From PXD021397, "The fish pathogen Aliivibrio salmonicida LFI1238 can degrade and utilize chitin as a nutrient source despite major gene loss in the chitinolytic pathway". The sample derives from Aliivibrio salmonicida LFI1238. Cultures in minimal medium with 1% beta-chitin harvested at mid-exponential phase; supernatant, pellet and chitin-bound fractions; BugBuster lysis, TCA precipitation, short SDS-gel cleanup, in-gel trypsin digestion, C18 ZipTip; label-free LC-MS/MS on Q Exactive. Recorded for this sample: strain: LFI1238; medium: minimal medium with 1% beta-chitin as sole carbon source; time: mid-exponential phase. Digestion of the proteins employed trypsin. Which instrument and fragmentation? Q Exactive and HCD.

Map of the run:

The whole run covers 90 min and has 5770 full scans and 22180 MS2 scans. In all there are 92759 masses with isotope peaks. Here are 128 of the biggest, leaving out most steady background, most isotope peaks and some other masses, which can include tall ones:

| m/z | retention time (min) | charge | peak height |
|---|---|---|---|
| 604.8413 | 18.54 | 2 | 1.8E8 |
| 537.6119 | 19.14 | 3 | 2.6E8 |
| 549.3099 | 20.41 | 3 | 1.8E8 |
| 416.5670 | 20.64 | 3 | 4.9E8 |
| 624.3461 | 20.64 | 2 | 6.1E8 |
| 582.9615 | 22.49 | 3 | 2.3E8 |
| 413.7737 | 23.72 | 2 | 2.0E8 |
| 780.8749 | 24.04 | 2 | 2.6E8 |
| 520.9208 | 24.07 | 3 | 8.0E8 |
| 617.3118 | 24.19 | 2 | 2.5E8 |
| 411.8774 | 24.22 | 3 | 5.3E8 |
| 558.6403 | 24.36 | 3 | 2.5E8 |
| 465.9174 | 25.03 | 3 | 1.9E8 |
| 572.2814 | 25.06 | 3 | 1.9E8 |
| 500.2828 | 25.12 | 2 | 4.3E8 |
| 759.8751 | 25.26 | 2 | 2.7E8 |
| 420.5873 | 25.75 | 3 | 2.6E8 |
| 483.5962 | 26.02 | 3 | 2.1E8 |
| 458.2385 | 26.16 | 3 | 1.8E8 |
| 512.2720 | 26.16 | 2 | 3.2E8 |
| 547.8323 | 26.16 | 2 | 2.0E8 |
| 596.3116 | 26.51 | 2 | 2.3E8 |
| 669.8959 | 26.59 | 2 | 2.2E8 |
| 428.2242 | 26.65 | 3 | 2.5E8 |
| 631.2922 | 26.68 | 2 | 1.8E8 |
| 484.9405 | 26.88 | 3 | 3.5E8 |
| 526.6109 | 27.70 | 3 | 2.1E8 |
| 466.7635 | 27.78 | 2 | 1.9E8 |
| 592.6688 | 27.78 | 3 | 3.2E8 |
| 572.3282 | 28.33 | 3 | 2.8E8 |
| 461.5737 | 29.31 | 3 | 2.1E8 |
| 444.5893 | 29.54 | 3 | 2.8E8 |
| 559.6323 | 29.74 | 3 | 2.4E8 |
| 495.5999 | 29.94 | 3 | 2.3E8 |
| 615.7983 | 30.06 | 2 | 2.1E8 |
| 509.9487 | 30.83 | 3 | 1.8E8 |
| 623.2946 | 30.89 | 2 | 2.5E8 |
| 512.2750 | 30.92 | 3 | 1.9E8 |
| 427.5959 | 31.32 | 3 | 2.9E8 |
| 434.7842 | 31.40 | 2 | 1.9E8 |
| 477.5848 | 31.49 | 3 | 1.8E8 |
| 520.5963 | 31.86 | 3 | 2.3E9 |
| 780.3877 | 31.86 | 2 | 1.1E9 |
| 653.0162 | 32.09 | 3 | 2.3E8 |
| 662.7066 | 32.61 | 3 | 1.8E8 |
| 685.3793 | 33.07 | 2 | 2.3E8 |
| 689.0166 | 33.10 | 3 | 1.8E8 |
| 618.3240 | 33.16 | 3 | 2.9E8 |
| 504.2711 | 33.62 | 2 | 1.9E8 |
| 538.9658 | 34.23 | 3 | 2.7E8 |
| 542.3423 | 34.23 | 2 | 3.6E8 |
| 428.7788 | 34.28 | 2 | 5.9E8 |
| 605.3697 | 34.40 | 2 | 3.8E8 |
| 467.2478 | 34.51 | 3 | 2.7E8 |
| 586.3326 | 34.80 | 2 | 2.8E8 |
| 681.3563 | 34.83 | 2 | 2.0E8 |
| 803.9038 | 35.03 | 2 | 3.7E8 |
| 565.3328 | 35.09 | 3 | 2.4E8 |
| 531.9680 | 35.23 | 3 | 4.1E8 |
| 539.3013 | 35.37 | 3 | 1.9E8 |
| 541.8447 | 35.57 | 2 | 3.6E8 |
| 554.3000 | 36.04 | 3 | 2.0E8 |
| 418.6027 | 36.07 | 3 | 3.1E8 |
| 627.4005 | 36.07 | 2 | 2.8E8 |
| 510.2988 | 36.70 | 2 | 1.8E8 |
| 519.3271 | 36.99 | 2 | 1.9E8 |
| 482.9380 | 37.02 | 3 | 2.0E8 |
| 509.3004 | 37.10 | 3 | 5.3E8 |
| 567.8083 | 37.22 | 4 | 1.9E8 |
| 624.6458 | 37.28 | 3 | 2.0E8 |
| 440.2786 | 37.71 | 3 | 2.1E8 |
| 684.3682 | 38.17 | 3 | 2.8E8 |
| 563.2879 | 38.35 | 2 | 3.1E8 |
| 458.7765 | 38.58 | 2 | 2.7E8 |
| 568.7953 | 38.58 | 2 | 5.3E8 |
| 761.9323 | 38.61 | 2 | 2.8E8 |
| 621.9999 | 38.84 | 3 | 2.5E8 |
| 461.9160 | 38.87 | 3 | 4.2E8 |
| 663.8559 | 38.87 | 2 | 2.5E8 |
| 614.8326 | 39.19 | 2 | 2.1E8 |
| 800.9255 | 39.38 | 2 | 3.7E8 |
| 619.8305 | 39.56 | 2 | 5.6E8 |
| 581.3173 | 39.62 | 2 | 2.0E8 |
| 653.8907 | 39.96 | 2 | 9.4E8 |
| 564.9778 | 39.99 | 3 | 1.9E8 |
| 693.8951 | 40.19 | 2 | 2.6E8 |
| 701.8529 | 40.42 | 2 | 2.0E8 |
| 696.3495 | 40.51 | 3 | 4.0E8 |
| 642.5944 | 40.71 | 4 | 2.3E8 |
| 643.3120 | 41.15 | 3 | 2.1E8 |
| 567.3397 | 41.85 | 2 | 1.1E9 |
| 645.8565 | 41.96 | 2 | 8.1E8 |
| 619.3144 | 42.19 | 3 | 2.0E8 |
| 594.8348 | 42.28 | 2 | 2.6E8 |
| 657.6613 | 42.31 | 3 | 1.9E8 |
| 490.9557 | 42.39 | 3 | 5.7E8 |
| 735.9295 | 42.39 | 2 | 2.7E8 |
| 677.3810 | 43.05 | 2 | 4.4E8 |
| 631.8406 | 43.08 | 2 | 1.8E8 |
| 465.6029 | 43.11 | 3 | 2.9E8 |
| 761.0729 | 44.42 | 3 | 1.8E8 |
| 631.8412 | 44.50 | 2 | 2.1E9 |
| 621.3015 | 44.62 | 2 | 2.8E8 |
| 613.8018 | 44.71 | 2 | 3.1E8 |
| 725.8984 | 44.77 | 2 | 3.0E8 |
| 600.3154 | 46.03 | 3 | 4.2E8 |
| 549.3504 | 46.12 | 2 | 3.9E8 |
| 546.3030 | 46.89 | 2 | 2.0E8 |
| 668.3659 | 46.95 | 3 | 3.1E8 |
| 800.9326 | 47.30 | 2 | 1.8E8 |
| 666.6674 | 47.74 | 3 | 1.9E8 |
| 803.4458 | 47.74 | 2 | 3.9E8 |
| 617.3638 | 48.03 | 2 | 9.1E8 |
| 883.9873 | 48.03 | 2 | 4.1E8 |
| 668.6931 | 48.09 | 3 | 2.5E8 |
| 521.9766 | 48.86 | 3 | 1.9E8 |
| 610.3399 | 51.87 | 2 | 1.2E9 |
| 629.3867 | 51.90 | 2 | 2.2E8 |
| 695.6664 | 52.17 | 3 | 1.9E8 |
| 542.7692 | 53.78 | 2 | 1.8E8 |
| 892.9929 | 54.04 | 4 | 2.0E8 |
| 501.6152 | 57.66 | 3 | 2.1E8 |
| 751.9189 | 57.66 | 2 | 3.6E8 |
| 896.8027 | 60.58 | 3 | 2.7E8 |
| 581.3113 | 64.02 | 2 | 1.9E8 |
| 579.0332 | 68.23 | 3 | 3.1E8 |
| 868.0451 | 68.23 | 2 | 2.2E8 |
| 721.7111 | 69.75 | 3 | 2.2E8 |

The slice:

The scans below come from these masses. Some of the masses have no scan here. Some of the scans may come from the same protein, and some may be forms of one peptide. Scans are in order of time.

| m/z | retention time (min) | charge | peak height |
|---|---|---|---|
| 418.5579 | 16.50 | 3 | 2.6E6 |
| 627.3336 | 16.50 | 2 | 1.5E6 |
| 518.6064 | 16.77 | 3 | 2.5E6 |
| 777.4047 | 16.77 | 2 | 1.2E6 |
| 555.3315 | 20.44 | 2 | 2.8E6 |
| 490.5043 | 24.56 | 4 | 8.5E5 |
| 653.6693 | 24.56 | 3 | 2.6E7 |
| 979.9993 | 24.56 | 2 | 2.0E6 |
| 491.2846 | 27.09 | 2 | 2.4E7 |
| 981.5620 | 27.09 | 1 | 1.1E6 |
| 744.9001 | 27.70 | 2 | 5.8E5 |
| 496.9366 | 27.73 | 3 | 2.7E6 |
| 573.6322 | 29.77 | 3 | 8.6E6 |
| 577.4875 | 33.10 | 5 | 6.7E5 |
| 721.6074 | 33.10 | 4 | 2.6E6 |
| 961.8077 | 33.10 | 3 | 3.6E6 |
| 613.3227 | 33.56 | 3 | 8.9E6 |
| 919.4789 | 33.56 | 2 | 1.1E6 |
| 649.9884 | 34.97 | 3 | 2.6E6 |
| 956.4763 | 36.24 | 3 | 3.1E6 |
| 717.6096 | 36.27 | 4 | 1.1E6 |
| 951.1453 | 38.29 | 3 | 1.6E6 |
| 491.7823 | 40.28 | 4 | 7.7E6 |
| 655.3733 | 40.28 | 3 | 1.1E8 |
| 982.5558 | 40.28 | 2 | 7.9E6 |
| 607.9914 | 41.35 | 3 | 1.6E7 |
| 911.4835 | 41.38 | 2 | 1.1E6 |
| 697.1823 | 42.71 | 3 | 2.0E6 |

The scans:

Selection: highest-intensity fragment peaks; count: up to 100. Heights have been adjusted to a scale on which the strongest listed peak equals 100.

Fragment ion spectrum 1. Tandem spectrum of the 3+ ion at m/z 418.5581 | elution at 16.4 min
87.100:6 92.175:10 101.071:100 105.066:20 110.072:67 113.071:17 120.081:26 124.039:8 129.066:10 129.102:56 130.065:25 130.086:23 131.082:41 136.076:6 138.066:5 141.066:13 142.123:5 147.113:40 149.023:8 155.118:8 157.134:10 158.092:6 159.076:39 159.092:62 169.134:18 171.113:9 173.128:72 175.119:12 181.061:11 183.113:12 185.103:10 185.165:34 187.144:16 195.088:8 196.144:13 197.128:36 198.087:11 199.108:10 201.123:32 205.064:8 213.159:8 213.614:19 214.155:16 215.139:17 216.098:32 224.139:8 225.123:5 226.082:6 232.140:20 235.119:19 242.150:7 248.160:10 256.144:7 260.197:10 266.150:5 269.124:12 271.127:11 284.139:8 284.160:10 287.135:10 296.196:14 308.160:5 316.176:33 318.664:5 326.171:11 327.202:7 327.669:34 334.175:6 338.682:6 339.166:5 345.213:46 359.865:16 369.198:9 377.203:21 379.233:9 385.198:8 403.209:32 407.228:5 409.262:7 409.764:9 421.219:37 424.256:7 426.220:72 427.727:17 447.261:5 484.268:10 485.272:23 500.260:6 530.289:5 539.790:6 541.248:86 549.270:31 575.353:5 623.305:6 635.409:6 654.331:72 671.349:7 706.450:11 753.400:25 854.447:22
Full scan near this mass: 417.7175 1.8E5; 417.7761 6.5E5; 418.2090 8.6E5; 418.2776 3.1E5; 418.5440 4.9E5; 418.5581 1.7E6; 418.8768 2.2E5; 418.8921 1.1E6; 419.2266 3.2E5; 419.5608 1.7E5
Candidates, best first: {"ASQLTVIDGHGR": 0.99}
From: DNA-directed RNA polymerase subunit beta' (rpoC, B6ENR2)
Labelled peaks: 101.071 immonium Q | 110.072 immonium H | 131.082 a2 | 141.066 b2-H2O | 158.092 y1-NH3 | 159.076 b2 | 175.119 y1 | 185.103 y3^2 | 213.614 y4^2 | 232.140 y2 | 269.124 b3-H2O | 271.127 y5^2 | 287.135 b3 | 318.664 y6-H2O^2 | 327.669 y6^2 | 369.198 y3 | 377.203 y7^2 | 426.220 y4 | 427.727 y8^2 | 484.268 y9^2 | 539.790 y10-NH3^2 | 541.248 y5 | 654.331 y6 | 753.400 y7 | 854.447 y8

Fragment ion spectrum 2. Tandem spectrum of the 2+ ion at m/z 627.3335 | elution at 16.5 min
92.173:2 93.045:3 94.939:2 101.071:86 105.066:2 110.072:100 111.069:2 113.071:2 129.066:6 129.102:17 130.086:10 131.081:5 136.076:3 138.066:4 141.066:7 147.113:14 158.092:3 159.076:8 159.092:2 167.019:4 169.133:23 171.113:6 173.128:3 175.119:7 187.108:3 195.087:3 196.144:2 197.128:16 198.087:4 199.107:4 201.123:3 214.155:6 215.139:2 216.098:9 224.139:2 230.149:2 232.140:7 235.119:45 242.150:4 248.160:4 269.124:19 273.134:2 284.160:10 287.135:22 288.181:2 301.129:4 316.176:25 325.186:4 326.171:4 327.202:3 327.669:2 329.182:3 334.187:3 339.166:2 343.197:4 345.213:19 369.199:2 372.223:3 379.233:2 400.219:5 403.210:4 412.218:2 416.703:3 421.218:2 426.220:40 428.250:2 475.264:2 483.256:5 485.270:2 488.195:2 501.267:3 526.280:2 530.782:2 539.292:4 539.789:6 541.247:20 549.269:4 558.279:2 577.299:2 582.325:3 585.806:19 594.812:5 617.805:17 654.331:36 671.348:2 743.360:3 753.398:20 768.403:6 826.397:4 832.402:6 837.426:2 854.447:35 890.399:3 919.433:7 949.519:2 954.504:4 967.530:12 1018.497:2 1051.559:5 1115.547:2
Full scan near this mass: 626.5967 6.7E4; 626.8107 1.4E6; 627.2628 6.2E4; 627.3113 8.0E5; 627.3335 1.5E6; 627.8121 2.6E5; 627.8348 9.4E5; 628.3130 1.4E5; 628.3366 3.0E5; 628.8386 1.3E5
The same neutral mass as scan 1, in a different charge state and at about the same time. Recurring here: scan 1's y2, y3, y4, y5, y6, y6^2, y7 and y8.
Candidates, best first: {"ASQLTVIDGHGR": 0.99}
From: DNA-directed RNA polymerase subunit beta' (rpoC, B6ENR2)
Labelled peaks: 101.071 immonium Q | 110.072 immonium H | 131.081 a2 | 141.066 b2-H2O | 158.092 y1-NH3 | 159.076 b2 | 173.128 internal TV-CO | 175.119 y1 | 195.087 internal GH | 197.128 internal LT-H2O | 198.087 internal SQ-H2O | 201.123 internal TV | 214.155 internal QL-CO | 215.139 internal LT | 216.098 internal SQ | 232.140 y2 | 242.150 internal QL | 269.124 b3-H2O | 287.135 b3 | 325.186 internal QLT-H2O | 327.669 y6^2 | 329.182 internal SQL | 343.197 internal QLT | 369.199 y3 | 372.223 a4 | 400.219 b4 | 426.220 y4 | 475.264 y9-H2O^2 | 483.256 b5-H2O | 501.267 b5 | 539.292 y10-H2O^2 | 539.789 y10-NH3^2 | 541.247 y5 | 582.325 b6-H2O | 654.331 y6 | 753.398 y7 | 837.426 y8-NH3 | 854.447 y8 | 949.519 y9-H2O | 967.530 y9
Likely co-fragmented peptide: HPVSPWGM[Oxidation]PTK, 2+, precursor 626.81. Ions: 147.113 y1 | 235.119 b2 | 248.160 y2 | 334.187 b3 | 345.213 y3 | 421.218 b4 | 549.269 y5 | 832.402 y7 | 919.433 y8 | 1018.497 y9 | 1115.547 y10

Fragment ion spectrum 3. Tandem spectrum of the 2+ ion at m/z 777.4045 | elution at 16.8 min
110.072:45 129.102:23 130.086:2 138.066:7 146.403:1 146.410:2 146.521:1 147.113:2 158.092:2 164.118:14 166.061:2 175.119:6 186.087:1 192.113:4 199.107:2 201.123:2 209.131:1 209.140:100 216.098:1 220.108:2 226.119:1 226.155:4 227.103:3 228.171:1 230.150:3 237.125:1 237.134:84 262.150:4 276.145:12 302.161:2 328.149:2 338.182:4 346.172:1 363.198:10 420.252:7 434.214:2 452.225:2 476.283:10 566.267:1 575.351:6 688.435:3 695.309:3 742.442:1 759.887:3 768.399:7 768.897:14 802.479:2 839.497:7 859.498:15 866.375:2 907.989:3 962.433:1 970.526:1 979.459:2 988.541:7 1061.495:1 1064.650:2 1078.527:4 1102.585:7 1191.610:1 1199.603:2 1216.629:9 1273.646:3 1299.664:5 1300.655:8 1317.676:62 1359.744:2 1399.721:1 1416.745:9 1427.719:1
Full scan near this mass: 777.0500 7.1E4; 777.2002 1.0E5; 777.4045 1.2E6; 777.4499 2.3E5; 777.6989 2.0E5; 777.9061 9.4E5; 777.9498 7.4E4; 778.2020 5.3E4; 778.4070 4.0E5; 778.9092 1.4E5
Candidates, best first: {"HVTNNEGNLVITSR": 0.99}
From: DNA-directed RNA polymerase subunit beta' (rpoC, B6ENR2)
Labelled peaks: 110.072 immonium H | 158.092 y1-NH3 | 175.119 y1 | 201.123 internal VT | 209.140 a2 | 216.098 internal TN | 237.134 b2 | 262.150 y2 | 338.182 b3 | 346.172 y3-NH3 | 363.198 y3 | 434.214 b4-H2O | 452.225 b4 | 476.283 y4 | 566.267 b5 | 575.351 y5 | 688.435 y6 | 695.309 b6 | 768.399 parent-H2O^2 | 768.897 parent-NH3^2 | 802.479 y7 | 859.498 y8 | 866.375 b8 | 962.433 b9-NH3 | 970.526 y9-H2O | 979.459 b9 | 988.541 y9 | 1061.495 b10-NH3 | 1078.527 b10 | 1102.585 y10 | 1191.610 b11 | 1199.603 y11-NH3 | 1216.629 y11 | 1299.664 y12-H2O | 1300.655 y12-NH3 | 1317.676 y12 | 1399.721 y13-NH3 | 1416.745 y13

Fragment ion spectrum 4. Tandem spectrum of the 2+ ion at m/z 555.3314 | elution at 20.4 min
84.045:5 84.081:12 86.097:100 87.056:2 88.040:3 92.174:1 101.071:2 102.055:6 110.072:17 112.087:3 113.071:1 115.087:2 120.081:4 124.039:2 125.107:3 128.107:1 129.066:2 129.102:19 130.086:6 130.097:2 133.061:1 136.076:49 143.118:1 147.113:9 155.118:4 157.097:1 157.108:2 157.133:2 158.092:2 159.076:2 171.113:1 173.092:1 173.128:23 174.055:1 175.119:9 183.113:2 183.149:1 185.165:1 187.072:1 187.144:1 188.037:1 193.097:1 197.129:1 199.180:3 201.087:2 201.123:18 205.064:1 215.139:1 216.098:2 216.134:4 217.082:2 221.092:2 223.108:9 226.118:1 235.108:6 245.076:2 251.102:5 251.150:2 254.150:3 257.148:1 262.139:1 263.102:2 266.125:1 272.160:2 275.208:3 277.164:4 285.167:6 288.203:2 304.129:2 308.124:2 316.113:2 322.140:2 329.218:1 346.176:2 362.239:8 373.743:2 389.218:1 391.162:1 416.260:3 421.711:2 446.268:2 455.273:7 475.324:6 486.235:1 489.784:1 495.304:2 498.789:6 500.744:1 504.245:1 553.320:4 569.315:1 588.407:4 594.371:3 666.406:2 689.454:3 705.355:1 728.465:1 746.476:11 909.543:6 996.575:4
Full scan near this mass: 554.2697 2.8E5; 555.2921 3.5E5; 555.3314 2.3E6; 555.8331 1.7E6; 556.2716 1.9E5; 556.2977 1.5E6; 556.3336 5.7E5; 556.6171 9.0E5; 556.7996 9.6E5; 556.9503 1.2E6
Candidates, best first: {"LSYGTILSKK": 0.99}
From: DNA-directed RNA polymerase subunit beta' (rpoC, B6ENR2)
Labelled peaks: 84.081 immonium K-NH3 | 86.097 immonium L/I | 129.102 y1-H2O | 130.086 y1-NH3 | 136.076 immonium Y | 147.113 y1 | 159.076 internal GT | 173.128 a2 | 183.113 b2-H2O | 187.144 internal TI-CO | 193.097 internal YG-CO | 197.129 internal TI-H2O | 201.123 b2 | 215.139 internal TI | 216.134 internal SK | 221.092 internal YG | 223.108 internal SY-CO | 251.102 internal SY | 254.150 internal GTI-H2O | 272.160 internal GTI | 275.208 y2 | 304.129 internal YGT-H2O | 308.124 internal SYG | 322.140 internal YGT | 329.218 internal LSK | 346.176 b3-H2O | 362.239 y3 | 373.743 y7^2 | 446.268 y8-H2O^2 | 455.273 y8^2 | 475.324 y4 | 489.784 y9-H2O^2 | 498.789 y9^2 | 504.245 b5-H2O | 588.407 y5 | 689.454 y6 | 728.465 y7-H2O | 746.476 y7 | 909.543 y8 | 996.575 y9

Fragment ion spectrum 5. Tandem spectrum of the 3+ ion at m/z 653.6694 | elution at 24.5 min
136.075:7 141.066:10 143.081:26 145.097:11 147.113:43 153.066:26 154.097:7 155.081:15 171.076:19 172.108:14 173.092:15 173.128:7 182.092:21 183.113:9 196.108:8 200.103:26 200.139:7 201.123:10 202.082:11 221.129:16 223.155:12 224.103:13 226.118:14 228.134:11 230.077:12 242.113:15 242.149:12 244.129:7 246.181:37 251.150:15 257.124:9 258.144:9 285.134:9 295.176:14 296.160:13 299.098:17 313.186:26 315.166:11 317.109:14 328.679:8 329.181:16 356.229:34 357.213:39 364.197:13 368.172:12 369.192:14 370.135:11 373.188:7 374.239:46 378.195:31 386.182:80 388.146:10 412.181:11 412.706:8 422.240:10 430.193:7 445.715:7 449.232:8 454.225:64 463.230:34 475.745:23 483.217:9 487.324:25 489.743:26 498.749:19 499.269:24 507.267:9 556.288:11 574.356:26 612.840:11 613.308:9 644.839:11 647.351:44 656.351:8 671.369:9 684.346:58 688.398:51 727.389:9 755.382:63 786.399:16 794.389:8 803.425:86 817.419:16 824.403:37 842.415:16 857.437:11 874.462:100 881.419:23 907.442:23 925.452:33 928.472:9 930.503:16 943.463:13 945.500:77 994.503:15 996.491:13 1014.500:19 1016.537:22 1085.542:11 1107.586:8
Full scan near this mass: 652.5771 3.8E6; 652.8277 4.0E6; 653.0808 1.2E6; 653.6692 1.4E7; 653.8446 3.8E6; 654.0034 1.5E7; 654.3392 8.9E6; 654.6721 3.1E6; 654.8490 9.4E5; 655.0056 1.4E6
Candidates, best first: {"TFHIGGAASTAAADNSIQVK": 0.99}
From: DNA-directed RNA polymerase subunit beta' (rpoC, B6ENR2)
Labelled peaks: 143.081 internal AA | 145.097 internal TA-CO | 147.113 y1 | 155.081 internal TA-H2O | 173.092 internal TA | 173.128 internal SI-CO | 183.113 internal SI-H2O | 200.103 internal GAA | 200.139 internal QV-CO | 201.123 internal SI | 202.082 internal NS | 221.129 a2 | 223.155 internal HI-CO | 226.118 internal TAA-H2O | 228.134 internal QV | 230.077 internal DN | 242.149 internal IQ | 244.129 internal TAA | 246.181 y2 | 251.150 internal HI | 257.124 internal GGAA | 285.134 internal FH | 299.098 internal DNS-H2O | 315.166 internal NSI | 317.109 internal DNS | 329.181 internal SIQ | 356.229 y3-H2O | 357.213 y3-NH3 | 368.172 b3-H2O | 369.192 b8-H2O^2 | 374.239 y3 | 378.195 b8^2 | 386.182 b3 | 388.146 internal ADNS | 412.706 b9-H2O^2 | 430.193 internal DNSI | 463.230 b10-H2O^2 | 487.324 y4 | 498.749 b11-H2O^2 | 499.269 b4 | 556.288 b5 | 574.356 y5 | 613.308 b6 | 656.351 a7 | 671.369 y6-NH3 | 684.346 b7 | 688.398 y6 | 727.389 a8 | 755.382 b8 | 786.399 y7-NH3 | 803.425 y7 | 824.403 b9-H2O | 842.415 b9 | 857.437 y8-NH3 | 874.462 y8 | 925.452 b10-H2O | 928.472 y9-NH3 | 943.463 b10 | 945.500 y9 | 996.491 b11-H2O | 1014.500 b11 | 1016.537 y10 | 1085.542 b12

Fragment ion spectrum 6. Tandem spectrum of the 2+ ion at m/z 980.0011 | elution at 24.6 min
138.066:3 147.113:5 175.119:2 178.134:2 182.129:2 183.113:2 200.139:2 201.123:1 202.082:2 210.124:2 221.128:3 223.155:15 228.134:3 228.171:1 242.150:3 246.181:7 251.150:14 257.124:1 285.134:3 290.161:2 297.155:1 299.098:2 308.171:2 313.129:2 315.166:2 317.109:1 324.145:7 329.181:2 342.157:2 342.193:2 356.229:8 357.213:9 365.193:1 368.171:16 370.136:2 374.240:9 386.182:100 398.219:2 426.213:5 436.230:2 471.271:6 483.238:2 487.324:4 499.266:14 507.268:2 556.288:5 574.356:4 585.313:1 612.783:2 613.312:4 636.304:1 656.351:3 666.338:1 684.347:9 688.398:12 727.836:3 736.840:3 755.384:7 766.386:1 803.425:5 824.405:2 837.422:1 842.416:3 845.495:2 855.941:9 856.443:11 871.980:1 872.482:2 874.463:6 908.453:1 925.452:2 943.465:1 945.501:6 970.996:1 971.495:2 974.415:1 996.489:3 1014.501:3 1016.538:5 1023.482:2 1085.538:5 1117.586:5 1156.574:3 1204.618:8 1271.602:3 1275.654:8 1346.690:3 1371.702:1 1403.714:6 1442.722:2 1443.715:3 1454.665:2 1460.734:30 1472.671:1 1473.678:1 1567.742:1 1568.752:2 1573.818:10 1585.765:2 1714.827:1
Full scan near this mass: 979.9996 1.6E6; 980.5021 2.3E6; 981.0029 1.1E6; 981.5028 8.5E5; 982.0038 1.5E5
Same neutral mass as scan 5, at another charge and at about the same time. Shared peaks include that scan's y3, y4, y5, y6, y7, y8, y9 and y10.
Candidates, best first: {"TFHIGGAASTAAADNSIQVK": 0.99}
From: DNA-directed RNA polymerase subunit beta' (rpoC, B6ENR2)
Labelled peaks: 147.113 y1 | 183.113 internal SI-H2O | 200.139 internal QV-CO | 201.123 internal SI | 202.082 internal NS | 221.128 a2 | 223.155 internal HI-CO | 228.134 internal QV | 228.171 y2-H2O | 242.150 internal IQ | 246.181 y2 | 251.150 internal HI | 257.124 internal GGAA | 285.134 internal FH | 297.155 internal NSI-H2O | 299.098 internal DNS-H2O | 308.171 internal HIG | 315.166 internal NSI | 317.109 internal DNS | 329.181 internal SIQ | 356.229 y3-H2O | 357.213 y3-NH3 | 365.193 internal HIGG | 368.171 b3-H2O | 374.240 y3 | 386.182 b3 | 398.219 internal FHI | 471.271 a4 | 487.324 y4 | 499.266 b4 | 556.288 b5 | 574.356 y5 | 585.313 a6 | 613.312 b6 | 636.304 b14^2 | 656.351 a7 | 666.338 b7-H2O | 684.347 b7 | 688.398 y6 | 727.836 b16-H2O^2 | 736.840 b16^2 | 755.384 b8 | 803.425 y7 | 824.405 b9-H2O | 842.416 b9 | 855.941 y18^2 | 856.443 y18^2 M+1 | 874.463 y8 | 925.452 b10-H2O | 943.465 b10 | 945.501 y9 | 970.996 parent-H2O^2 | 971.495 parent-NH3^2 | 996.489 b11-H2O | 1014.501 b11 | 1016.538 y10 | 1085.538 b12 | 1117.586 y11 | 1156.574 b13 | 1204.618 y12 | 1271.602 b14 | 1275.654 y13 | 1346.690 y14 | 1403.714 y15 | 1442.722 y16-H2O | 1443.715 y16-NH3 | 1454.665 b16-H2O | 1460.734 y16 | 1472.671 b16 | 1473.678 b16 M+1 | 1567.742 b17-H2O | 1568.752 b17-H2O M+1 | 1573.818 y17 | 1585.765 b17

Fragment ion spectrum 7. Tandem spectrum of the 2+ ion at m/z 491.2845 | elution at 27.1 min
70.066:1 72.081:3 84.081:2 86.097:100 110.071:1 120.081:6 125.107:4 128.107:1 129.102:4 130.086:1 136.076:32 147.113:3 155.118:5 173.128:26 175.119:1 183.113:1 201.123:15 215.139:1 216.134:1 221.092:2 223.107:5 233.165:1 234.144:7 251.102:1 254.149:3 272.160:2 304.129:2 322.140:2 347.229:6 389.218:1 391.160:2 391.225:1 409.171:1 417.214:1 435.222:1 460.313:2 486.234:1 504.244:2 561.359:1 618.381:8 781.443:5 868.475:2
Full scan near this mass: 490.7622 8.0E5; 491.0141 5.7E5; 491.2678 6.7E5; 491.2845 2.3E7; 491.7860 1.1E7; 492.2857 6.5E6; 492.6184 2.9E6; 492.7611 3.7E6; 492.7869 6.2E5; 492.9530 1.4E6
Against scan 4, the neutral mass is about 128.09 Da lighter. Recurring here: that scan's b2 and y1. Shifted by that mass: that scan's y3 to 234.144 (y2 here), y4 to 347.229 (y3 here), y5 to 460.313 (y4 here), y6 to 561.359 (y5 here), y7 to 618.381 (y6 here).
Candidates, best first: {"LSYGTILSK": 0.99}
From: DNA-directed RNA polymerase subunit beta' (rpoC, B6ENR2)
Labelled peaks: 84.081 immonium K-NH3 | 86.097 immonium L/I | 129.102 y1-H2O | 130.086 y1-NH3 | 136.076 immonium Y | 147.113 y1 | 173.128 a2 | 183.113 b2-H2O | 201.123 b2 | 215.139 internal TI | 216.134 y2-H2O | 221.092 internal YG | 223.107 internal SY-CO | 234.144 y2 | 251.102 internal SY | 254.149 internal GTI-H2O | 272.160 internal GTI | 304.129 internal YGT-H2O | 322.140 internal YGT | 347.229 y3 | 391.225 y7^2 | 409.171 internal SYGT | 435.222 internal YGTI | 460.313 y4 | 504.244 b5-H2O | 561.359 y5 | 618.381 y6 | 781.443 y7 | 868.475 y8

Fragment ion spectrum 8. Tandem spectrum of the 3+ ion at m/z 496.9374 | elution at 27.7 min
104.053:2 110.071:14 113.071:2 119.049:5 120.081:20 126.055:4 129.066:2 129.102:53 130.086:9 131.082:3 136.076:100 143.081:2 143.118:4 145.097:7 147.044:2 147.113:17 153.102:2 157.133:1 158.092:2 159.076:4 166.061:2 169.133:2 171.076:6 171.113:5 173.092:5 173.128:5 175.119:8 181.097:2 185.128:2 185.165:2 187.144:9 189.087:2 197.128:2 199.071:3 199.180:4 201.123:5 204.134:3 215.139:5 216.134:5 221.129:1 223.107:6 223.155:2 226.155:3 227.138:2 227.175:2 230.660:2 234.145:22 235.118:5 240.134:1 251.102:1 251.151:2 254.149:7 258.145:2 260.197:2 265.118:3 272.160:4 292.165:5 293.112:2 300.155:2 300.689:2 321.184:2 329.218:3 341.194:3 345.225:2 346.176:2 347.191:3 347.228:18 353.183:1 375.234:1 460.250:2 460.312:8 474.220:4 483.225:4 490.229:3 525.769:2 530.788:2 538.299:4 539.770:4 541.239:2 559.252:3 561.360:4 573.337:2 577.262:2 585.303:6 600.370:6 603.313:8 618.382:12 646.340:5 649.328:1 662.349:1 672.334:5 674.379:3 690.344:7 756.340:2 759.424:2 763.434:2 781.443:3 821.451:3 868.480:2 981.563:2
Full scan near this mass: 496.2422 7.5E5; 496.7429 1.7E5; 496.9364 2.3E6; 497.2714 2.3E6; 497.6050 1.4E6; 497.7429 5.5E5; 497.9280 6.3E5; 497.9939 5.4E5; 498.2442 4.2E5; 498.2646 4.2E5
Against scan 7, this peptide measures about 507.24 Da heavier. Recurring here: scan 7's y1, y2, y3, y4, y5, y6, y7 and y8.
Candidates, best first: {"ESYKLSYGTILSK": 0.99}
From: DNA-directed RNA polymerase subunit beta' (rpoC, B6ENR2)
Labelled peaks: 129.102 y1-H2O | 130.086 y1-NH3 | 131.082 internal GT-CO | 136.076 immonium Y | 147.113 y1 | 159.076 internal GT | 173.128 internal LS-CO | 187.144 internal TI-CO | 189.087 a2 | 197.128 internal TI-H2O | 199.071 b2-H2O | 199.180 internal IL-CO | 201.123 internal LS | 215.139 internal TI | 216.134 y2-H2O | 223.107 internal SY-CO | 227.175 internal IL | 230.660 y4^2 | 234.145 y2 | 251.102 internal SY | 254.149 internal GTI-H2O | 272.160 internal GTI | 292.165 internal YK | 300.689 y6-H2O^2 | 329.218 y3-H2O | 347.228 y3 | 460.312 y4 | 490.229 b4-H2O | 561.360 y5 | 600.370 y6-H2O | 603.313 b5-H2O | 618.382 y6 | 690.344 b6-H2O | 763.434 y7-H2O | 781.443 y7 | 868.480 y8 | 981.563 y9

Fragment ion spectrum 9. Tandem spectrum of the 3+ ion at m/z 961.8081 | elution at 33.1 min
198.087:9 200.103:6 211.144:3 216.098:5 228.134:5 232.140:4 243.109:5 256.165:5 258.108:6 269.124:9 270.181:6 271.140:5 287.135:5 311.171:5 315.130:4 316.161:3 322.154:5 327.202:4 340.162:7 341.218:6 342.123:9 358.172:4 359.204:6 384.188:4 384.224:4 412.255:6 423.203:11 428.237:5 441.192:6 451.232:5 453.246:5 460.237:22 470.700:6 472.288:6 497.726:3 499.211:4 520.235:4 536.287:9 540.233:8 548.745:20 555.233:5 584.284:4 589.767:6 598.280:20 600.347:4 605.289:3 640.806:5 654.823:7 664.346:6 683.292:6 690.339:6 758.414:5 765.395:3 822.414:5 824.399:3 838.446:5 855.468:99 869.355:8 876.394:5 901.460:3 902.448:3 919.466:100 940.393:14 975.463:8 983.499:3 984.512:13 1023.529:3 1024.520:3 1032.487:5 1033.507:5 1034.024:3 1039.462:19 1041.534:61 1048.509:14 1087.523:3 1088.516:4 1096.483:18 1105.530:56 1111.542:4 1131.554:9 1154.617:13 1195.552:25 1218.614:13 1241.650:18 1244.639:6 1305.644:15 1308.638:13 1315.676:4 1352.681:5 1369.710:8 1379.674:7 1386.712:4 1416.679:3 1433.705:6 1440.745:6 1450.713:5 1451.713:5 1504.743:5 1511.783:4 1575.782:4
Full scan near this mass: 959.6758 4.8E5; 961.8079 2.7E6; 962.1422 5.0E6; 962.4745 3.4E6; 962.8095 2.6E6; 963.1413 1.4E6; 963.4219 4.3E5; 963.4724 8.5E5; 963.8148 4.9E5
Candidates, best first: {"GHM[Oxidation]VNQGEAVGVIAAQSIGEPGTQLTM[Oxidation]R": 0.99}
From: DNA-directed RNA polymerase subunit beta' (rpoC, B6ENR2)
Labelled peaks: 198.087 internal QS-H2O | 200.103 internal AQ | 216.098 internal QS | 228.134 internal AVG | 243.109 internal NQ | 256.165 internal VGV | 258.108 internal GEA | 269.124 internal AQS-H2O | 270.181 internal GVI | 271.140 internal AAQ | 287.135 internal AQS | 315.130 internal QGE | 322.154 y2 | 327.202 internal AVGV | 341.218 internal GVIA | 342.123 b3 | 358.172 internal AAQS | 359.204 y3-CH4SO | 384.188 internal PGTQ | 384.224 internal IAAQ | 423.203 y3 | 428.237 y8-CH4SO^2 | 441.192 b4 | 451.232 y8-H2O^2 | 460.237 y8^2 | 470.700 b9^2 | 472.288 y4-CH4SO | 520.235 b10^2 | 536.287 y4 | 540.233 b11-NH3^2 | 548.745 b11^2 | 555.233 b5 | 589.767 b12-NH3^2 | 598.280 b12^2 | 600.347 y5-CH4SO | 654.823 b13^2 | 664.346 y5 | 683.292 b6 | 690.339 b14^2 | 758.414 y7-CH4SO | 765.395 y6 | 822.414 y7 | 824.399 b17-H2O^2 | 855.468 y8-CH4SO | 869.355 b8 | 876.394 b9-CH4SO | 901.460 y8-H2O | 902.448 y8-NH3 | 919.466 y8 | 940.393 b9 | 975.463 b10-CH4SO | 984.512 y9-CH4SO | 1032.487 b11-CH4SO | 1039.462 b10 | 1041.534 y10-CH4SO | 1048.509 y9 | 1087.523 y10-H2O | 1096.483 b11 | 1105.530 y10 | 1131.554 b12-CH4SO | 1154.617 y11-CH4SO | 1195.552 b12 | 1218.614 y11 | 1241.650 y12-CH4SO | 1244.639 b13-CH4SO | 1305.644 y12 | 1308.638 b13 | 1315.676 b14-CH4SO | 1369.710 y13-CH4SO | 1379.674 b14 | 1386.712 b15-CH4SO | 1416.679 y13-NH3 | 1433.705 y13 | 1440.745 y14-CH4SO | 1450.713 b15 | 1451.713 b15 M+1 | 1504.743 y14 | 1511.783 y15-CH4SO | 1575.782 y15

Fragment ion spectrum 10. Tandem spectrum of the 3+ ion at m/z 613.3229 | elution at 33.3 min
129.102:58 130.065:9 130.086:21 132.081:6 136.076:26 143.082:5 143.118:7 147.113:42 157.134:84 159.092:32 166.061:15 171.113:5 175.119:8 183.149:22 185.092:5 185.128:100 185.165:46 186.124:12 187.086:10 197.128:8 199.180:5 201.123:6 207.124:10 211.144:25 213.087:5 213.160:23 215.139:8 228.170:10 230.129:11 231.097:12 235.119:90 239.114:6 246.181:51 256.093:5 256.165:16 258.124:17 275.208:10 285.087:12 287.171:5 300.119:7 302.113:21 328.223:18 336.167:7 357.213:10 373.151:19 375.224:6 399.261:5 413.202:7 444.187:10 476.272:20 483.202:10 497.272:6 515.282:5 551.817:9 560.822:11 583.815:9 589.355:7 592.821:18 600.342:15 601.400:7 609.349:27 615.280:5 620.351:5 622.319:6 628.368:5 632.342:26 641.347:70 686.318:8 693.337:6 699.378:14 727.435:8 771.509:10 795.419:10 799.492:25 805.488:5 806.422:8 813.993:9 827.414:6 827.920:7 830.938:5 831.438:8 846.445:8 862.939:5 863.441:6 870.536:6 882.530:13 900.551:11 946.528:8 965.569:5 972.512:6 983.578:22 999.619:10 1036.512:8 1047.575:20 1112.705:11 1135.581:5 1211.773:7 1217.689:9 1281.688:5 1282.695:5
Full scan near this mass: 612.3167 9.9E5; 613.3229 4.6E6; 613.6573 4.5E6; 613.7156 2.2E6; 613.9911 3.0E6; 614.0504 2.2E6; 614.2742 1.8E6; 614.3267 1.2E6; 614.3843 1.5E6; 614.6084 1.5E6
Candidates, best first: {"IAAWDPHTM[Oxidation]PIITEVK": 0.99}
From: DNA-directed RNA polymerase subunit beta' (rpoC, B6ENR2)
Labelled peaks: 129.102 y1-H2O | 130.086 y1-NH3 | 147.113 y1 | 157.134 a2 | 159.092 immonium W | 185.128 b2 | 228.170 a3 | 230.129 y4-NH3^2 | 246.181 y2 | 256.165 b3 | 328.223 internal IIT | 336.167 internal PHT | 357.213 y3-H2O | 373.151 internal AWD | 375.224 y3 | 444.187 internal AAWD | 476.272 y4 | 483.202 internal PHTM[Oxidation] | 515.282 y9-H2O^2 | 560.822 y10-CH4SO^2 | 583.815 y10-H2O^2 | 589.355 y5 | 592.821 y10^2 | 609.349 y11-CH4SO^2 | 632.342 y11-H2O^2 | 641.347 y11^2 | 693.337 internal PHTM[Oxidation]PI | 795.419 y14-CH4SO^2 | 799.492 y7 | 827.414 y14^2 | 827.920 y14^2 M+1 | 830.938 y15-CH4SO^2 | 831.438 y15-CH4SO^2 M+1 | 862.939 y15^2 | 863.441 y15^2 M+1 | 882.530 y8-CH4SO | 946.528 y8 | 983.578 y9-CH4SO | 1047.575 y9 | 1217.689 y11-CH4SO | 1281.688 y11 | 1282.695 y11 M+1
Likely co-fragmented peptide: VLETGKVIVEGINLVKK, 3+, precursor 613.72. Ions: 213.160 b2 | 275.208 y2 | 601.400 y5 | 628.368 b6 | 727.435 b7 | 771.509 y7 | 900.551 y8 | 999.619 y9 | 1112.705 y10 | 1211.773 y11

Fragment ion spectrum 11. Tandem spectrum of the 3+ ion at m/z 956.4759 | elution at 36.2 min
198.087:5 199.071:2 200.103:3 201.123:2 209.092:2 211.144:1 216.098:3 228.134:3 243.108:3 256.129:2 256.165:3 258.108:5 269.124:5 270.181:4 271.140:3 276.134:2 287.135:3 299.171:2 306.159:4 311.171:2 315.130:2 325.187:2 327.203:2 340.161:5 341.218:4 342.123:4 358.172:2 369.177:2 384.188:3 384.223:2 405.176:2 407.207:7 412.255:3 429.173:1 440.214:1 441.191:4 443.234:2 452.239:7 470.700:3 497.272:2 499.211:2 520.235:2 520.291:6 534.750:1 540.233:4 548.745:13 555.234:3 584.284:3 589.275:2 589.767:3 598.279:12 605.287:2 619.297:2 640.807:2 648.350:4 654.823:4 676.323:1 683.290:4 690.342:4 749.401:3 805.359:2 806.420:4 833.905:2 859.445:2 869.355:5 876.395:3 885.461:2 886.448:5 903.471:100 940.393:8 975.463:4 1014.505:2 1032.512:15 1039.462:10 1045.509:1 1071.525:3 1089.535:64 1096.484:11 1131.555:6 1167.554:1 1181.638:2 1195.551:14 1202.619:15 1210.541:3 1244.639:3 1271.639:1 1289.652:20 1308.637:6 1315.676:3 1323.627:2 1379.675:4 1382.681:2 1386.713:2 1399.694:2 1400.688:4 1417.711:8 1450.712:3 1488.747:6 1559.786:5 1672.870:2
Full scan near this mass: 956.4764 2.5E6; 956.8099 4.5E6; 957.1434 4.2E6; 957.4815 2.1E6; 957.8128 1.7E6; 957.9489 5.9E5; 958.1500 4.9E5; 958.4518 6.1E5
Relative to scan 9, the neutral mass is about 16.00 Da lighter. Shared peaks include that scan's b11^2, b12, b12^2, b13, b13^2, b14, b14^2 and b15. Moved by the same mass: that scan's y2 to 306.159, y3 to 407.207, y4 to 520.291, y5 to 648.350, y6 to 749.401.
Candidates, best first: {"GHM[Oxidation]VNQGEAVGVIAAQSIGEPGTQLTMR": 0.99}
From: DNA-directed RNA polymerase subunit beta' (rpoC, B6ENR2)
Labelled peaks: 198.087 internal QS-H2O | 200.103 internal AQ | 201.123 internal SI | 216.098 internal QS | 228.134 internal AVG | 243.108 internal NQ | 256.129 internal PGT | 256.165 internal VGV | 258.108 internal GEA | 269.124 internal AQS-H2O | 270.181 internal GVI | 271.140 internal AAQ | 287.135 internal AQS | 306.159 y2 | 315.130 internal QGE | 327.203 internal AVGV | 341.218 internal GVIA | 342.123 b3 | 358.172 internal AAQS | 384.188 internal PGTQ | 384.223 internal IAAQ | 407.207 y3 | 429.173 internal NQGE | 441.191 b4 | 443.234 y8-H2O^2 | 452.239 y8^2 | 470.700 b9^2 | 497.272 internal PGTQL | 520.235 b10^2 | 520.291 y4 | 540.233 b11-NH3^2 | 548.745 b11^2 | 555.234 b5 | 589.275 b12-H2O^2 | 589.767 b12-NH3^2 | 598.279 b12^2 | 619.297 b6-CH4SO | 648.350 y5 | 654.823 b13^2 | 683.290 b6 | 690.342 b14^2 | 749.401 y6 | 805.359 b8-CH4SO | 806.420 y7 | 869.355 b8 | 876.395 b9-CH4SO | 885.461 y8-H2O | 886.448 y8-NH3 | 903.471 y8 | 940.393 b9 | 975.463 b10-CH4SO | 1014.505 y9-H2O | 1032.512 y9 | 1039.462 b10 | 1071.525 y10-H2O | 1089.535 y10 | 1096.484 b11 | 1131.555 b12-CH4SO | 1167.554 a12 | 1195.551 b12 | 1202.619 y11 | 1244.639 b13-CH4SO | 1271.639 y12-H2O | 1289.652 y12 | 1308.637 b13 | 1315.676 b14-CH4SO | 1379.675 b14 | 1386.713 b15-CH4SO | 1399.694 y13-H2O | 1400.688 y13-NH3 | 1417.711 y13 | 1450.712 b15 | 1488.747 y14 | 1559.786 y15 | 1672.870 y16

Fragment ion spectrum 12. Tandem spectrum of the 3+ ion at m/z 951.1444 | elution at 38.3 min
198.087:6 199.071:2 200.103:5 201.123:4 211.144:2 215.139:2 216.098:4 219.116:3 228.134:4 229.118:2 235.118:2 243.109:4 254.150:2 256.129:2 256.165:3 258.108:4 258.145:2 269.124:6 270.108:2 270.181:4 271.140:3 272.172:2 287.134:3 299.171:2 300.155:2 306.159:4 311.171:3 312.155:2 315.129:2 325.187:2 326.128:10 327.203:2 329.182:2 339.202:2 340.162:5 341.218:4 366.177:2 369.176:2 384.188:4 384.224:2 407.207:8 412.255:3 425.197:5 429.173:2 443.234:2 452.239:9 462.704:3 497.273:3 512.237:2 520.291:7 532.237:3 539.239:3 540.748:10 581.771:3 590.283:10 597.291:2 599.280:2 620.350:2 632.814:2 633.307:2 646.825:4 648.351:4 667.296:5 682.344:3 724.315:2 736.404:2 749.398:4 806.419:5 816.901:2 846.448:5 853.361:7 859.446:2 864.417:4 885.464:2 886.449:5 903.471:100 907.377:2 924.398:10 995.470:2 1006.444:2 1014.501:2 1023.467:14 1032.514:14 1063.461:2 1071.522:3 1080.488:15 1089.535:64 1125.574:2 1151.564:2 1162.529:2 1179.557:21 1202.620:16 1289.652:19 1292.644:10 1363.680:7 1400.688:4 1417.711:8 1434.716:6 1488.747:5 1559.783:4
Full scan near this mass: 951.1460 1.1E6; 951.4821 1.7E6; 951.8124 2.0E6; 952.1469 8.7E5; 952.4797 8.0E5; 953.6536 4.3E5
Against scan 11, the neutral mass is about 15.99 Da lighter. Recurring here: scan 11's y8^2, y9, y10, y11, y12, y13, y14 and y15. Moved by the same mass: scan 11's b3 to 326.128, b4 to 425.197, b5 to 539.239, b6 to 667.296, b8 to 853.361.
Candidates, best first: {"GHMVNQGEAVGVIAAQSIGEPGTQLTMR": 0.99}
From: DNA-directed RNA polymerase subunit beta' (rpoC, B6ENR2)
Labelled peaks: 198.087 internal QS-H2O | 200.103 internal AQ | 201.123 internal SI | 215.139 internal LT | 216.098 internal QS | 228.134 internal AVG | 243.109 internal NQ | 256.129 internal PGT | 256.165 internal VGV | 258.108 internal GEA | 258.145 internal SIG | 269.124 internal AQS-H2O | 270.181 internal GVI | 271.140 internal AAQ | 287.134 internal AQS | 300.155 internal EAV | 306.159 y2 | 311.171 internal QSI-H2O | 315.129 internal QGE | 326.128 b3 | 327.203 internal AVGV | 329.182 internal QSI | 341.218 internal GVIA | 384.188 internal PGTQ | 384.224 internal IAAQ | 407.207 y3 | 425.197 b4 | 429.173 internal NQGE | 443.234 y8-H2O^2 | 452.239 y8^2 | 462.704 b9^2 | 497.273 internal PGTQL | 512.237 b10^2 | 520.291 y4 | 532.237 b11-NH3^2 | 539.239 b5 | 540.748 b11^2 | 581.771 b12-NH3^2 | 590.283 b12^2 | 646.825 b13^2 | 648.351 y5 | 667.296 b6 | 682.344 b14^2 | 724.315 b7 | 749.398 y6 | 806.419 y7 | 816.901 b17-NH3^2 | 853.361 b8 | 885.464 y8-H2O | 886.449 y8-NH3 | 903.471 y8 | 907.377 b9-NH3 | 924.398 b9 | 995.470 a10 | 1006.444 b10-NH3 | 1014.501 y9-H2O | 1023.467 b10 | 1032.514 y9 | 1063.461 b11-NH3 | 1071.522 y10-H2O | 1080.488 b11 | 1089.535 y10 | 1151.564 a12 | 1162.529 b12-NH3 | 1179.557 b12 | 1202.620 y11 | 1289.652 y12 | 1292.644 b13 | 1363.680 b14 | 1400.688 y13-NH3 | 1417.711 y13 | 1434.716 b15 | 1488.747 y14 | 1559.783 y15

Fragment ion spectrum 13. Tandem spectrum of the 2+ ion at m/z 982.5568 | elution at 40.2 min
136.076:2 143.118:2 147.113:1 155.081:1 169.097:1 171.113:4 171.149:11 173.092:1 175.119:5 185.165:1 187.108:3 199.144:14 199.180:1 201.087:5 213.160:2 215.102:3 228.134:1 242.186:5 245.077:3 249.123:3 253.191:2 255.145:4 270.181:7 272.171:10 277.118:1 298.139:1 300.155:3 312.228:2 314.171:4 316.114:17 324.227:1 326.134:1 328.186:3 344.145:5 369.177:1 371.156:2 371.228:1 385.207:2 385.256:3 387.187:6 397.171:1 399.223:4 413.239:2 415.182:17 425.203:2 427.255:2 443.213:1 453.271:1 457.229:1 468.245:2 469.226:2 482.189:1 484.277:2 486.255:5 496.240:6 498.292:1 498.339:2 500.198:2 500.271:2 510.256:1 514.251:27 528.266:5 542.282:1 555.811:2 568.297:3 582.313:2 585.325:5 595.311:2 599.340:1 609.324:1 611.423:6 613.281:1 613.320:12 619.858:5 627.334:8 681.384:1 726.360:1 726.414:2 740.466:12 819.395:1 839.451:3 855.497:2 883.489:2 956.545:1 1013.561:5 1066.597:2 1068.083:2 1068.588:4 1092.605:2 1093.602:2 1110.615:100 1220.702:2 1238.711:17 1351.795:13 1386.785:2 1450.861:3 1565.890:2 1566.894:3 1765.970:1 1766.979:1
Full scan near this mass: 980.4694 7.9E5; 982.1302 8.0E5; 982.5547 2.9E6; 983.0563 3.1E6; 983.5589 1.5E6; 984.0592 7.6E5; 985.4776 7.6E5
Candidates, best first: {"VVAEDVLKPGTDEILLPR": 0.99}
From: DNA-directed RNA polymerase subunit beta' (rpoC, B6ENR2)
Labelled peaks: 143.118 internal VA-CO | 155.081 internal PG | 171.113 internal VA | 171.149 a2 | 173.092 internal AE-CO | 175.119 y1 | 185.165 internal VL-CO | 187.108 internal DV-CO | 199.144 b2 | 201.087 internal AE | 213.160 internal VL | 215.102 internal DV | 242.186 a3 | 245.077 internal ED | 255.145 y2-NH3 | 270.181 b3 | 272.171 y2 | 300.155 internal VAE | 316.114 internal AED | 324.227 internal LLP | 326.134 internal EDV-H2O | 328.186 internal DVL | 344.145 internal EDV | 371.156 internal PGTD | 371.228 a4 | 385.256 y3 | 399.223 b4 | 415.182 internal VAED | 457.229 internal EDVL | 486.255 a5 | 496.240 b5-H2O | 498.339 y4 | 500.198 internal PGTDE | 514.251 b5 | 555.811 y10^2 | 585.325 a6 | 595.311 b6-H2O | 611.423 y5 | 613.281 internal PGTDEI | 613.320 b6 | 619.858 y11^2 | 740.466 y6 | 839.451 y15-NH3^2 | 855.497 y7 | 883.489 y16^2 | 956.545 y8 | 1013.561 y9 | 1110.615 y10 | 1220.702 y11-H2O | 1238.711 y11 | 1351.795 y12 | 1450.861 y13 | 1565.890 y14 | 1566.894 y14 M+1 | 1765.970 y16 | 1766.979 y16 M+1

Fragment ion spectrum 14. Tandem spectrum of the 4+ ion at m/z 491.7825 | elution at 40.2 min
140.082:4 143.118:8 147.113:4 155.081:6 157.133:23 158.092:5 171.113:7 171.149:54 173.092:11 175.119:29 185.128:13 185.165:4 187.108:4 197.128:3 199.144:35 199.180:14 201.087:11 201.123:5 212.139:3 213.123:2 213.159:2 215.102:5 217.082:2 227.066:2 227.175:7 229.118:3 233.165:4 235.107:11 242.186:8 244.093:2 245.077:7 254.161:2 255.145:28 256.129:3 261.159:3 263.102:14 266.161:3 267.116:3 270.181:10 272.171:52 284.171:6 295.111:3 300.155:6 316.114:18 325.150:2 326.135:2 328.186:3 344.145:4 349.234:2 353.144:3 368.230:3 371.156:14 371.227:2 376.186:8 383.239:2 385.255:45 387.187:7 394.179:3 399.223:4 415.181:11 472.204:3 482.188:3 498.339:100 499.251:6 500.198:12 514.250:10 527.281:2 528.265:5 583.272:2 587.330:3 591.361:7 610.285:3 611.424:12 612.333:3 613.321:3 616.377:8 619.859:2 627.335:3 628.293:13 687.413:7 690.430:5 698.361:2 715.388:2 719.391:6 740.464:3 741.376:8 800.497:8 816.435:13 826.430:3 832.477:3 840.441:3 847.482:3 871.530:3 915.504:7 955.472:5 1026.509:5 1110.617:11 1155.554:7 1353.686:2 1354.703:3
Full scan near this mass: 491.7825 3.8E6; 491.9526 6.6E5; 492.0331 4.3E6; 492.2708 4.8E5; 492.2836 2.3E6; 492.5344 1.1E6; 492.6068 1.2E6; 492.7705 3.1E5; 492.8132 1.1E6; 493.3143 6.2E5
Same neutral mass as scan 13, in a different charge state and at about the same time. Recurring here: that scan's y1, y2, y3, y4, y5, y6, y10 and y11^2.
Candidates, best first: {"VVAEDVLKPGTDEILLPR": 0.99}
From: DNA-directed RNA polymerase subunit beta' (rpoC, B6ENR2)
Labelled peaks: 143.118 internal VA-CO | 155.081 internal PG | 158.092 y1-NH3 | 171.113 internal VA | 171.149 a2 | 173.092 internal AE-CO | 175.119 y1 | 185.165 internal VL-CO | 187.108 internal DV-CO | 199.144 b2 | 199.180 internal IL-CO | 201.087 internal AE | 213.159 internal VL | 215.102 internal DV | 217.082 internal TD | 227.066 internal ED-H2O | 227.175 internal IL | 242.186 a3 | 245.077 internal ED | 254.161 y2-H2O | 255.145 y2-NH3 | 256.129 internal PGT | 270.181 b3 | 272.171 y2 | 300.155 internal VAE | 316.114 internal AED | 326.135 internal EDV-H2O | 328.186 internal DVL | 344.145 internal EDV | 368.230 y3-NH3 | 371.156 internal PGTD | 371.227 a4 | 385.255 y3 | 399.223 b4 | 415.181 internal VAED | 498.339 y4 | 500.198 internal PGTDE | 514.250 b5 | 611.424 y5 | 613.321 b6 | 619.859 y11^2 | 740.464 y6 | 1110.617 y10 | 1353.686 b13

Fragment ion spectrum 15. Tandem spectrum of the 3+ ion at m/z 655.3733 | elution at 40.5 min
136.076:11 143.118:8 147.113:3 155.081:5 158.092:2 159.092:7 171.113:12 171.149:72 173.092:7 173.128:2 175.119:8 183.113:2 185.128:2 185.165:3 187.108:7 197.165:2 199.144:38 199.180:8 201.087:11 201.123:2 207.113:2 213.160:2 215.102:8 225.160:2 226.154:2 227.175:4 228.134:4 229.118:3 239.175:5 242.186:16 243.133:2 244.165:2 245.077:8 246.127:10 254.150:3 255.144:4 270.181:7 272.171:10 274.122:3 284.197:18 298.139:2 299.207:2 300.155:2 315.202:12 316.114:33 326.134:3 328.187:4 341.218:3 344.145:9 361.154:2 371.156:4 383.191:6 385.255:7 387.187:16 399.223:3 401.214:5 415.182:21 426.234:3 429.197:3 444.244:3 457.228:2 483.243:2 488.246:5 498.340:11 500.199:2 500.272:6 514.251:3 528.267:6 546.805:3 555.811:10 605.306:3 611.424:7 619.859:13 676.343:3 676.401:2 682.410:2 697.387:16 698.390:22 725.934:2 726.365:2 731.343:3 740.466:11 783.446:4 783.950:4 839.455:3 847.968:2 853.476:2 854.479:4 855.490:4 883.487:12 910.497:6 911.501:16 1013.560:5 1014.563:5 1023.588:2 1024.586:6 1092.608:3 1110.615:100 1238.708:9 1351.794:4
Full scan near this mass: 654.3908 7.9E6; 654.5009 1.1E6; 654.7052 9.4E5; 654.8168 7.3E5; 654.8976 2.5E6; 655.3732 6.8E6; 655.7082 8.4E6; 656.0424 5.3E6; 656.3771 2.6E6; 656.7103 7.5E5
Same neutral mass as scan 13, in a different charge state and at about the same time. Shared peaks include that scan's y7, y9, y10, y10^2, y11, y11^2, y12 and y16^2.
Candidates, best first: {"VVAEDVLKPGTDEILLPR": 0.99}
From: DNA-directed RNA polymerase subunit beta' (rpoC, B6ENR2)
Labelled peaks: 155.081 internal PG | 158.092 y1-NH3 | 171.149 a2 | 173.092 internal AE-CO | 175.119 y1 | 185.165 internal VL-CO | 187.108 internal DV-CO | 199.144 b2 | 199.180 internal IL-CO | 201.087 internal AE | 213.160 internal VL | 215.102 internal DV | 226.154 internal KP | 227.175 internal IL | 242.186 a3 | 243.133 internal EI | 245.077 internal ED | 255.144 y2-NH3 | 270.181 b3 | 272.171 y2 | 300.155 internal VAE | 316.114 internal AED | 326.134 internal EDV-H2O | 328.187 internal DVL | 344.145 internal EDV | 371.156 internal PGTD | 385.255 y3 | 399.223 b4 | 415.182 internal VAED | 457.228 internal EDVL | 498.340 y4 | 500.199 internal PGTDE | 514.251 b5 | 546.805 b11-NH3^2 | 555.811 y10^2 | 611.424 y5 | 619.859 y11^2 | 676.401 y12^2 | 725.934 y13^2 | 740.466 y6 | 783.446 y14^2 | 783.950 y14^2 M+1 | 839.455 y15-NH3^2 | 847.968 y15^2 | 855.490 y7 | 883.487 y16^2 | 1013.560 y9 | 1014.563 y9 M+1 | 1110.615 y10 | 1238.708 y11 | 1351.794 y12
Likely co-fragmented peptide: GLLLGGVPGVEPAK, 2+, precursor 653.89. Ions: 147.113 y1 | 171.113 b2 | 284.197 b3 | 315.202 y3 | 444.244 y4 | 697.387 y7 | 853.476 y9 | 910.497 y10 | 1023.588 y11

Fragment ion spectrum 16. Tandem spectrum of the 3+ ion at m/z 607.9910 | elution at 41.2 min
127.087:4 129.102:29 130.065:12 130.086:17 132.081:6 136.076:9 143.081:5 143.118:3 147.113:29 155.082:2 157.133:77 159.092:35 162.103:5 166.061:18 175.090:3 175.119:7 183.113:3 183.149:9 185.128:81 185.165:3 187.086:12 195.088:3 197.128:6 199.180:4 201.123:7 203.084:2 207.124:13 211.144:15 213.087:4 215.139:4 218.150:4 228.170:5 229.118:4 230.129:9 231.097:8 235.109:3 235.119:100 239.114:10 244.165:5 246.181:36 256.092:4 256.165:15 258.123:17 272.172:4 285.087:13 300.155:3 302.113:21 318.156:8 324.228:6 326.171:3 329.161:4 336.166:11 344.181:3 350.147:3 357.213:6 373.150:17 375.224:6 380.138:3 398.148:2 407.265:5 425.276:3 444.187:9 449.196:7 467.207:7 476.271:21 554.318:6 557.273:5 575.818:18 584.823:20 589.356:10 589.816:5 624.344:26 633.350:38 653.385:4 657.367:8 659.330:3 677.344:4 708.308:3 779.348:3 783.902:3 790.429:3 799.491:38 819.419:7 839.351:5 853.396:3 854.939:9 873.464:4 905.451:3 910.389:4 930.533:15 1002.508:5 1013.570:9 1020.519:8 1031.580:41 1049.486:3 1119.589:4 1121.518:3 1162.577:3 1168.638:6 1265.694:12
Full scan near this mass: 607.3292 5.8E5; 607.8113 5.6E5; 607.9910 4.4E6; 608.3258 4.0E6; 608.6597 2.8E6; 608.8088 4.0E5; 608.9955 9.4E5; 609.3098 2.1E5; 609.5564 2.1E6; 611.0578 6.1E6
Compared with scan 10, this peptide measures about 16.00 Da lighter. Shared peaks include scan 10's b2, b3, y1, y2, y3, y4, y5 and y7. Shifted by that mass, divided by the ion's charge: scan 10's y8 to 930.533, y9 to 1031.580, y10^2 to 584.823, y11 to 1265.694, y11^2 to 633.350.
Candidates, best first: {"IAAWDPHTMPIITEVK": 0.99}
From: DNA-directed RNA polymerase subunit beta' (rpoC, B6ENR2)
Labelled peaks: 129.102 y1-H2O | 130.086 y1-NH3 | 143.081 internal AA | 147.113 y1 | 157.133 a2 | 159.092 immonium W | 183.149 internal PI-CO | 185.128 b2 | 197.128 internal IT-H2O | 201.123 internal EV-CO | 207.124 internal PH-CO | 211.144 internal PI | 213.087 internal DP | 215.139 internal IT | 228.170 a3 | 229.118 internal EV | 230.129 y4-NH3^2 | 231.097 internal TE | 235.119 internal PH | 239.114 internal HT | 246.181 y2 | 256.165 b3 | 258.123 internal AW | 302.113 internal WD | 318.156 internal PHT-H2O | 324.228 internal PII | 326.171 internal ITE-H2O | 329.161 internal AAW | 336.166 internal PHT | 344.181 internal ITE | 350.147 internal DPH | 357.213 y3-H2O | 373.150 internal AWD | 375.224 y3 | 425.276 internal PIIT | 444.187 internal AAWD | 467.207 internal PHTM | 476.271 y4 | 554.318 internal PIITE | 557.273 b5 | 575.818 y10-H2O^2 | 584.823 y10^2 | 589.356 y5 | 624.344 y11-H2O^2 | 633.350 y11^2 | 653.385 internal PIITEV | 677.344 internal PHTMPI | 783.902 y13^2 | 799.491 y7 | 819.419 y14^2 | 854.939 y15^2 | 930.533 y8 | 1013.570 y9-H2O | 1031.580 y9 | 1168.638 y10 | 1265.694 y11

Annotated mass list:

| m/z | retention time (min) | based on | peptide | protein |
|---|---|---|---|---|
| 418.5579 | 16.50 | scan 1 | ASQLTVIDGHGR | rpoC |
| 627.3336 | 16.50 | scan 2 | ASQLTVIDGHGR | rpoC |
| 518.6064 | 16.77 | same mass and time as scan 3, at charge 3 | HVTNNEGNLVITSR | rpoC |
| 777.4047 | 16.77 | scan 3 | HVTNNEGNLVITSR | rpoC |
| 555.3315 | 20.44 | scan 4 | LSYGTILSKK | rpoC |
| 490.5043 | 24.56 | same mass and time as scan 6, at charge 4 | TFHIGGAASTAAADNSIQVK | rpoC |
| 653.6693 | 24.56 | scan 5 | TFHIGGAASTAAADNSIQVK | rpoC |
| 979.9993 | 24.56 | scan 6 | TFHIGGAASTAAADNSIQVK | rpoC |
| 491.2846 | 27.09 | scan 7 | LSYGTILSK | rpoC |
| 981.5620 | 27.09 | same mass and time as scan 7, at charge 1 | LSYGTILSK | rpoC |
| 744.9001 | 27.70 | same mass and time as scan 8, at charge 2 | ESYKLSYGTILSK | rpoC |
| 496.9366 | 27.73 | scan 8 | ESYKLSYGTILSK | rpoC |
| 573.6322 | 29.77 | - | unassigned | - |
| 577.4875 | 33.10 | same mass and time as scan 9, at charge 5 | GHM[Oxidation]VNQGEAVGVIAAQSIGEPGTQLTM[Oxidation]R | rpoC |
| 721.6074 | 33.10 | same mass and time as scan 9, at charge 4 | GHM[Oxidation]VNQGEAVGVIAAQSIGEPGTQLTM[Oxidation]R | rpoC |
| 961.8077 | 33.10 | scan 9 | GHM[Oxidation]VNQGEAVGVIAAQSIGEPGTQLTM[Oxidation]R | rpoC |
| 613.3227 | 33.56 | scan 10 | IAAWDPHTM[Oxidation]PIITEVK | rpoC |
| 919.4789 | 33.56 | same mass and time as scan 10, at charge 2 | IAAWDPHTM[Oxidation]PIITEVK | rpoC |
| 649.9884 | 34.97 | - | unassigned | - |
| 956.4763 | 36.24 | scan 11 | GHM[Oxidation]VNQGEAVGVIAAQSIGEPGTQLTMR | rpoC |
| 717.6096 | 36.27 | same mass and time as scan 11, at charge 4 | GHM[Oxidation]VNQGEAVGVIAAQSIGEPGTQLTMR | rpoC |
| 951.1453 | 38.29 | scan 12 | GHMVNQGEAVGVIAAQSIGEPGTQLTMR | rpoC |
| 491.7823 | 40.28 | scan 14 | VVAEDVLKPGTDEILLPR | rpoC |
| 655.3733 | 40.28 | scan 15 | VVAEDVLKPGTDEILLPR | rpoC |
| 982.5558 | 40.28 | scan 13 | VVAEDVLKPGTDEILLPR | rpoC |
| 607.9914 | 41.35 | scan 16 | IAAWDPHTMPIITEVK | rpoC |
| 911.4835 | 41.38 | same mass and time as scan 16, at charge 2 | IAAWDPHTMPIITEVK | rpoC |
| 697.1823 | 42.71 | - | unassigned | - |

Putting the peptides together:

- Scans 1, 2, 3, 4, 5, 6, 7, 8, 9, 10, 11, 12, 13, 14, 15 and 16: 9 peptides of DNA-directed RNA polymerase subunit beta' (rpoC, B6ENR2). These scans cover residues 843-860, 906-953, 965-990, 993-1006 and 1017-1032 of its 1401 residues.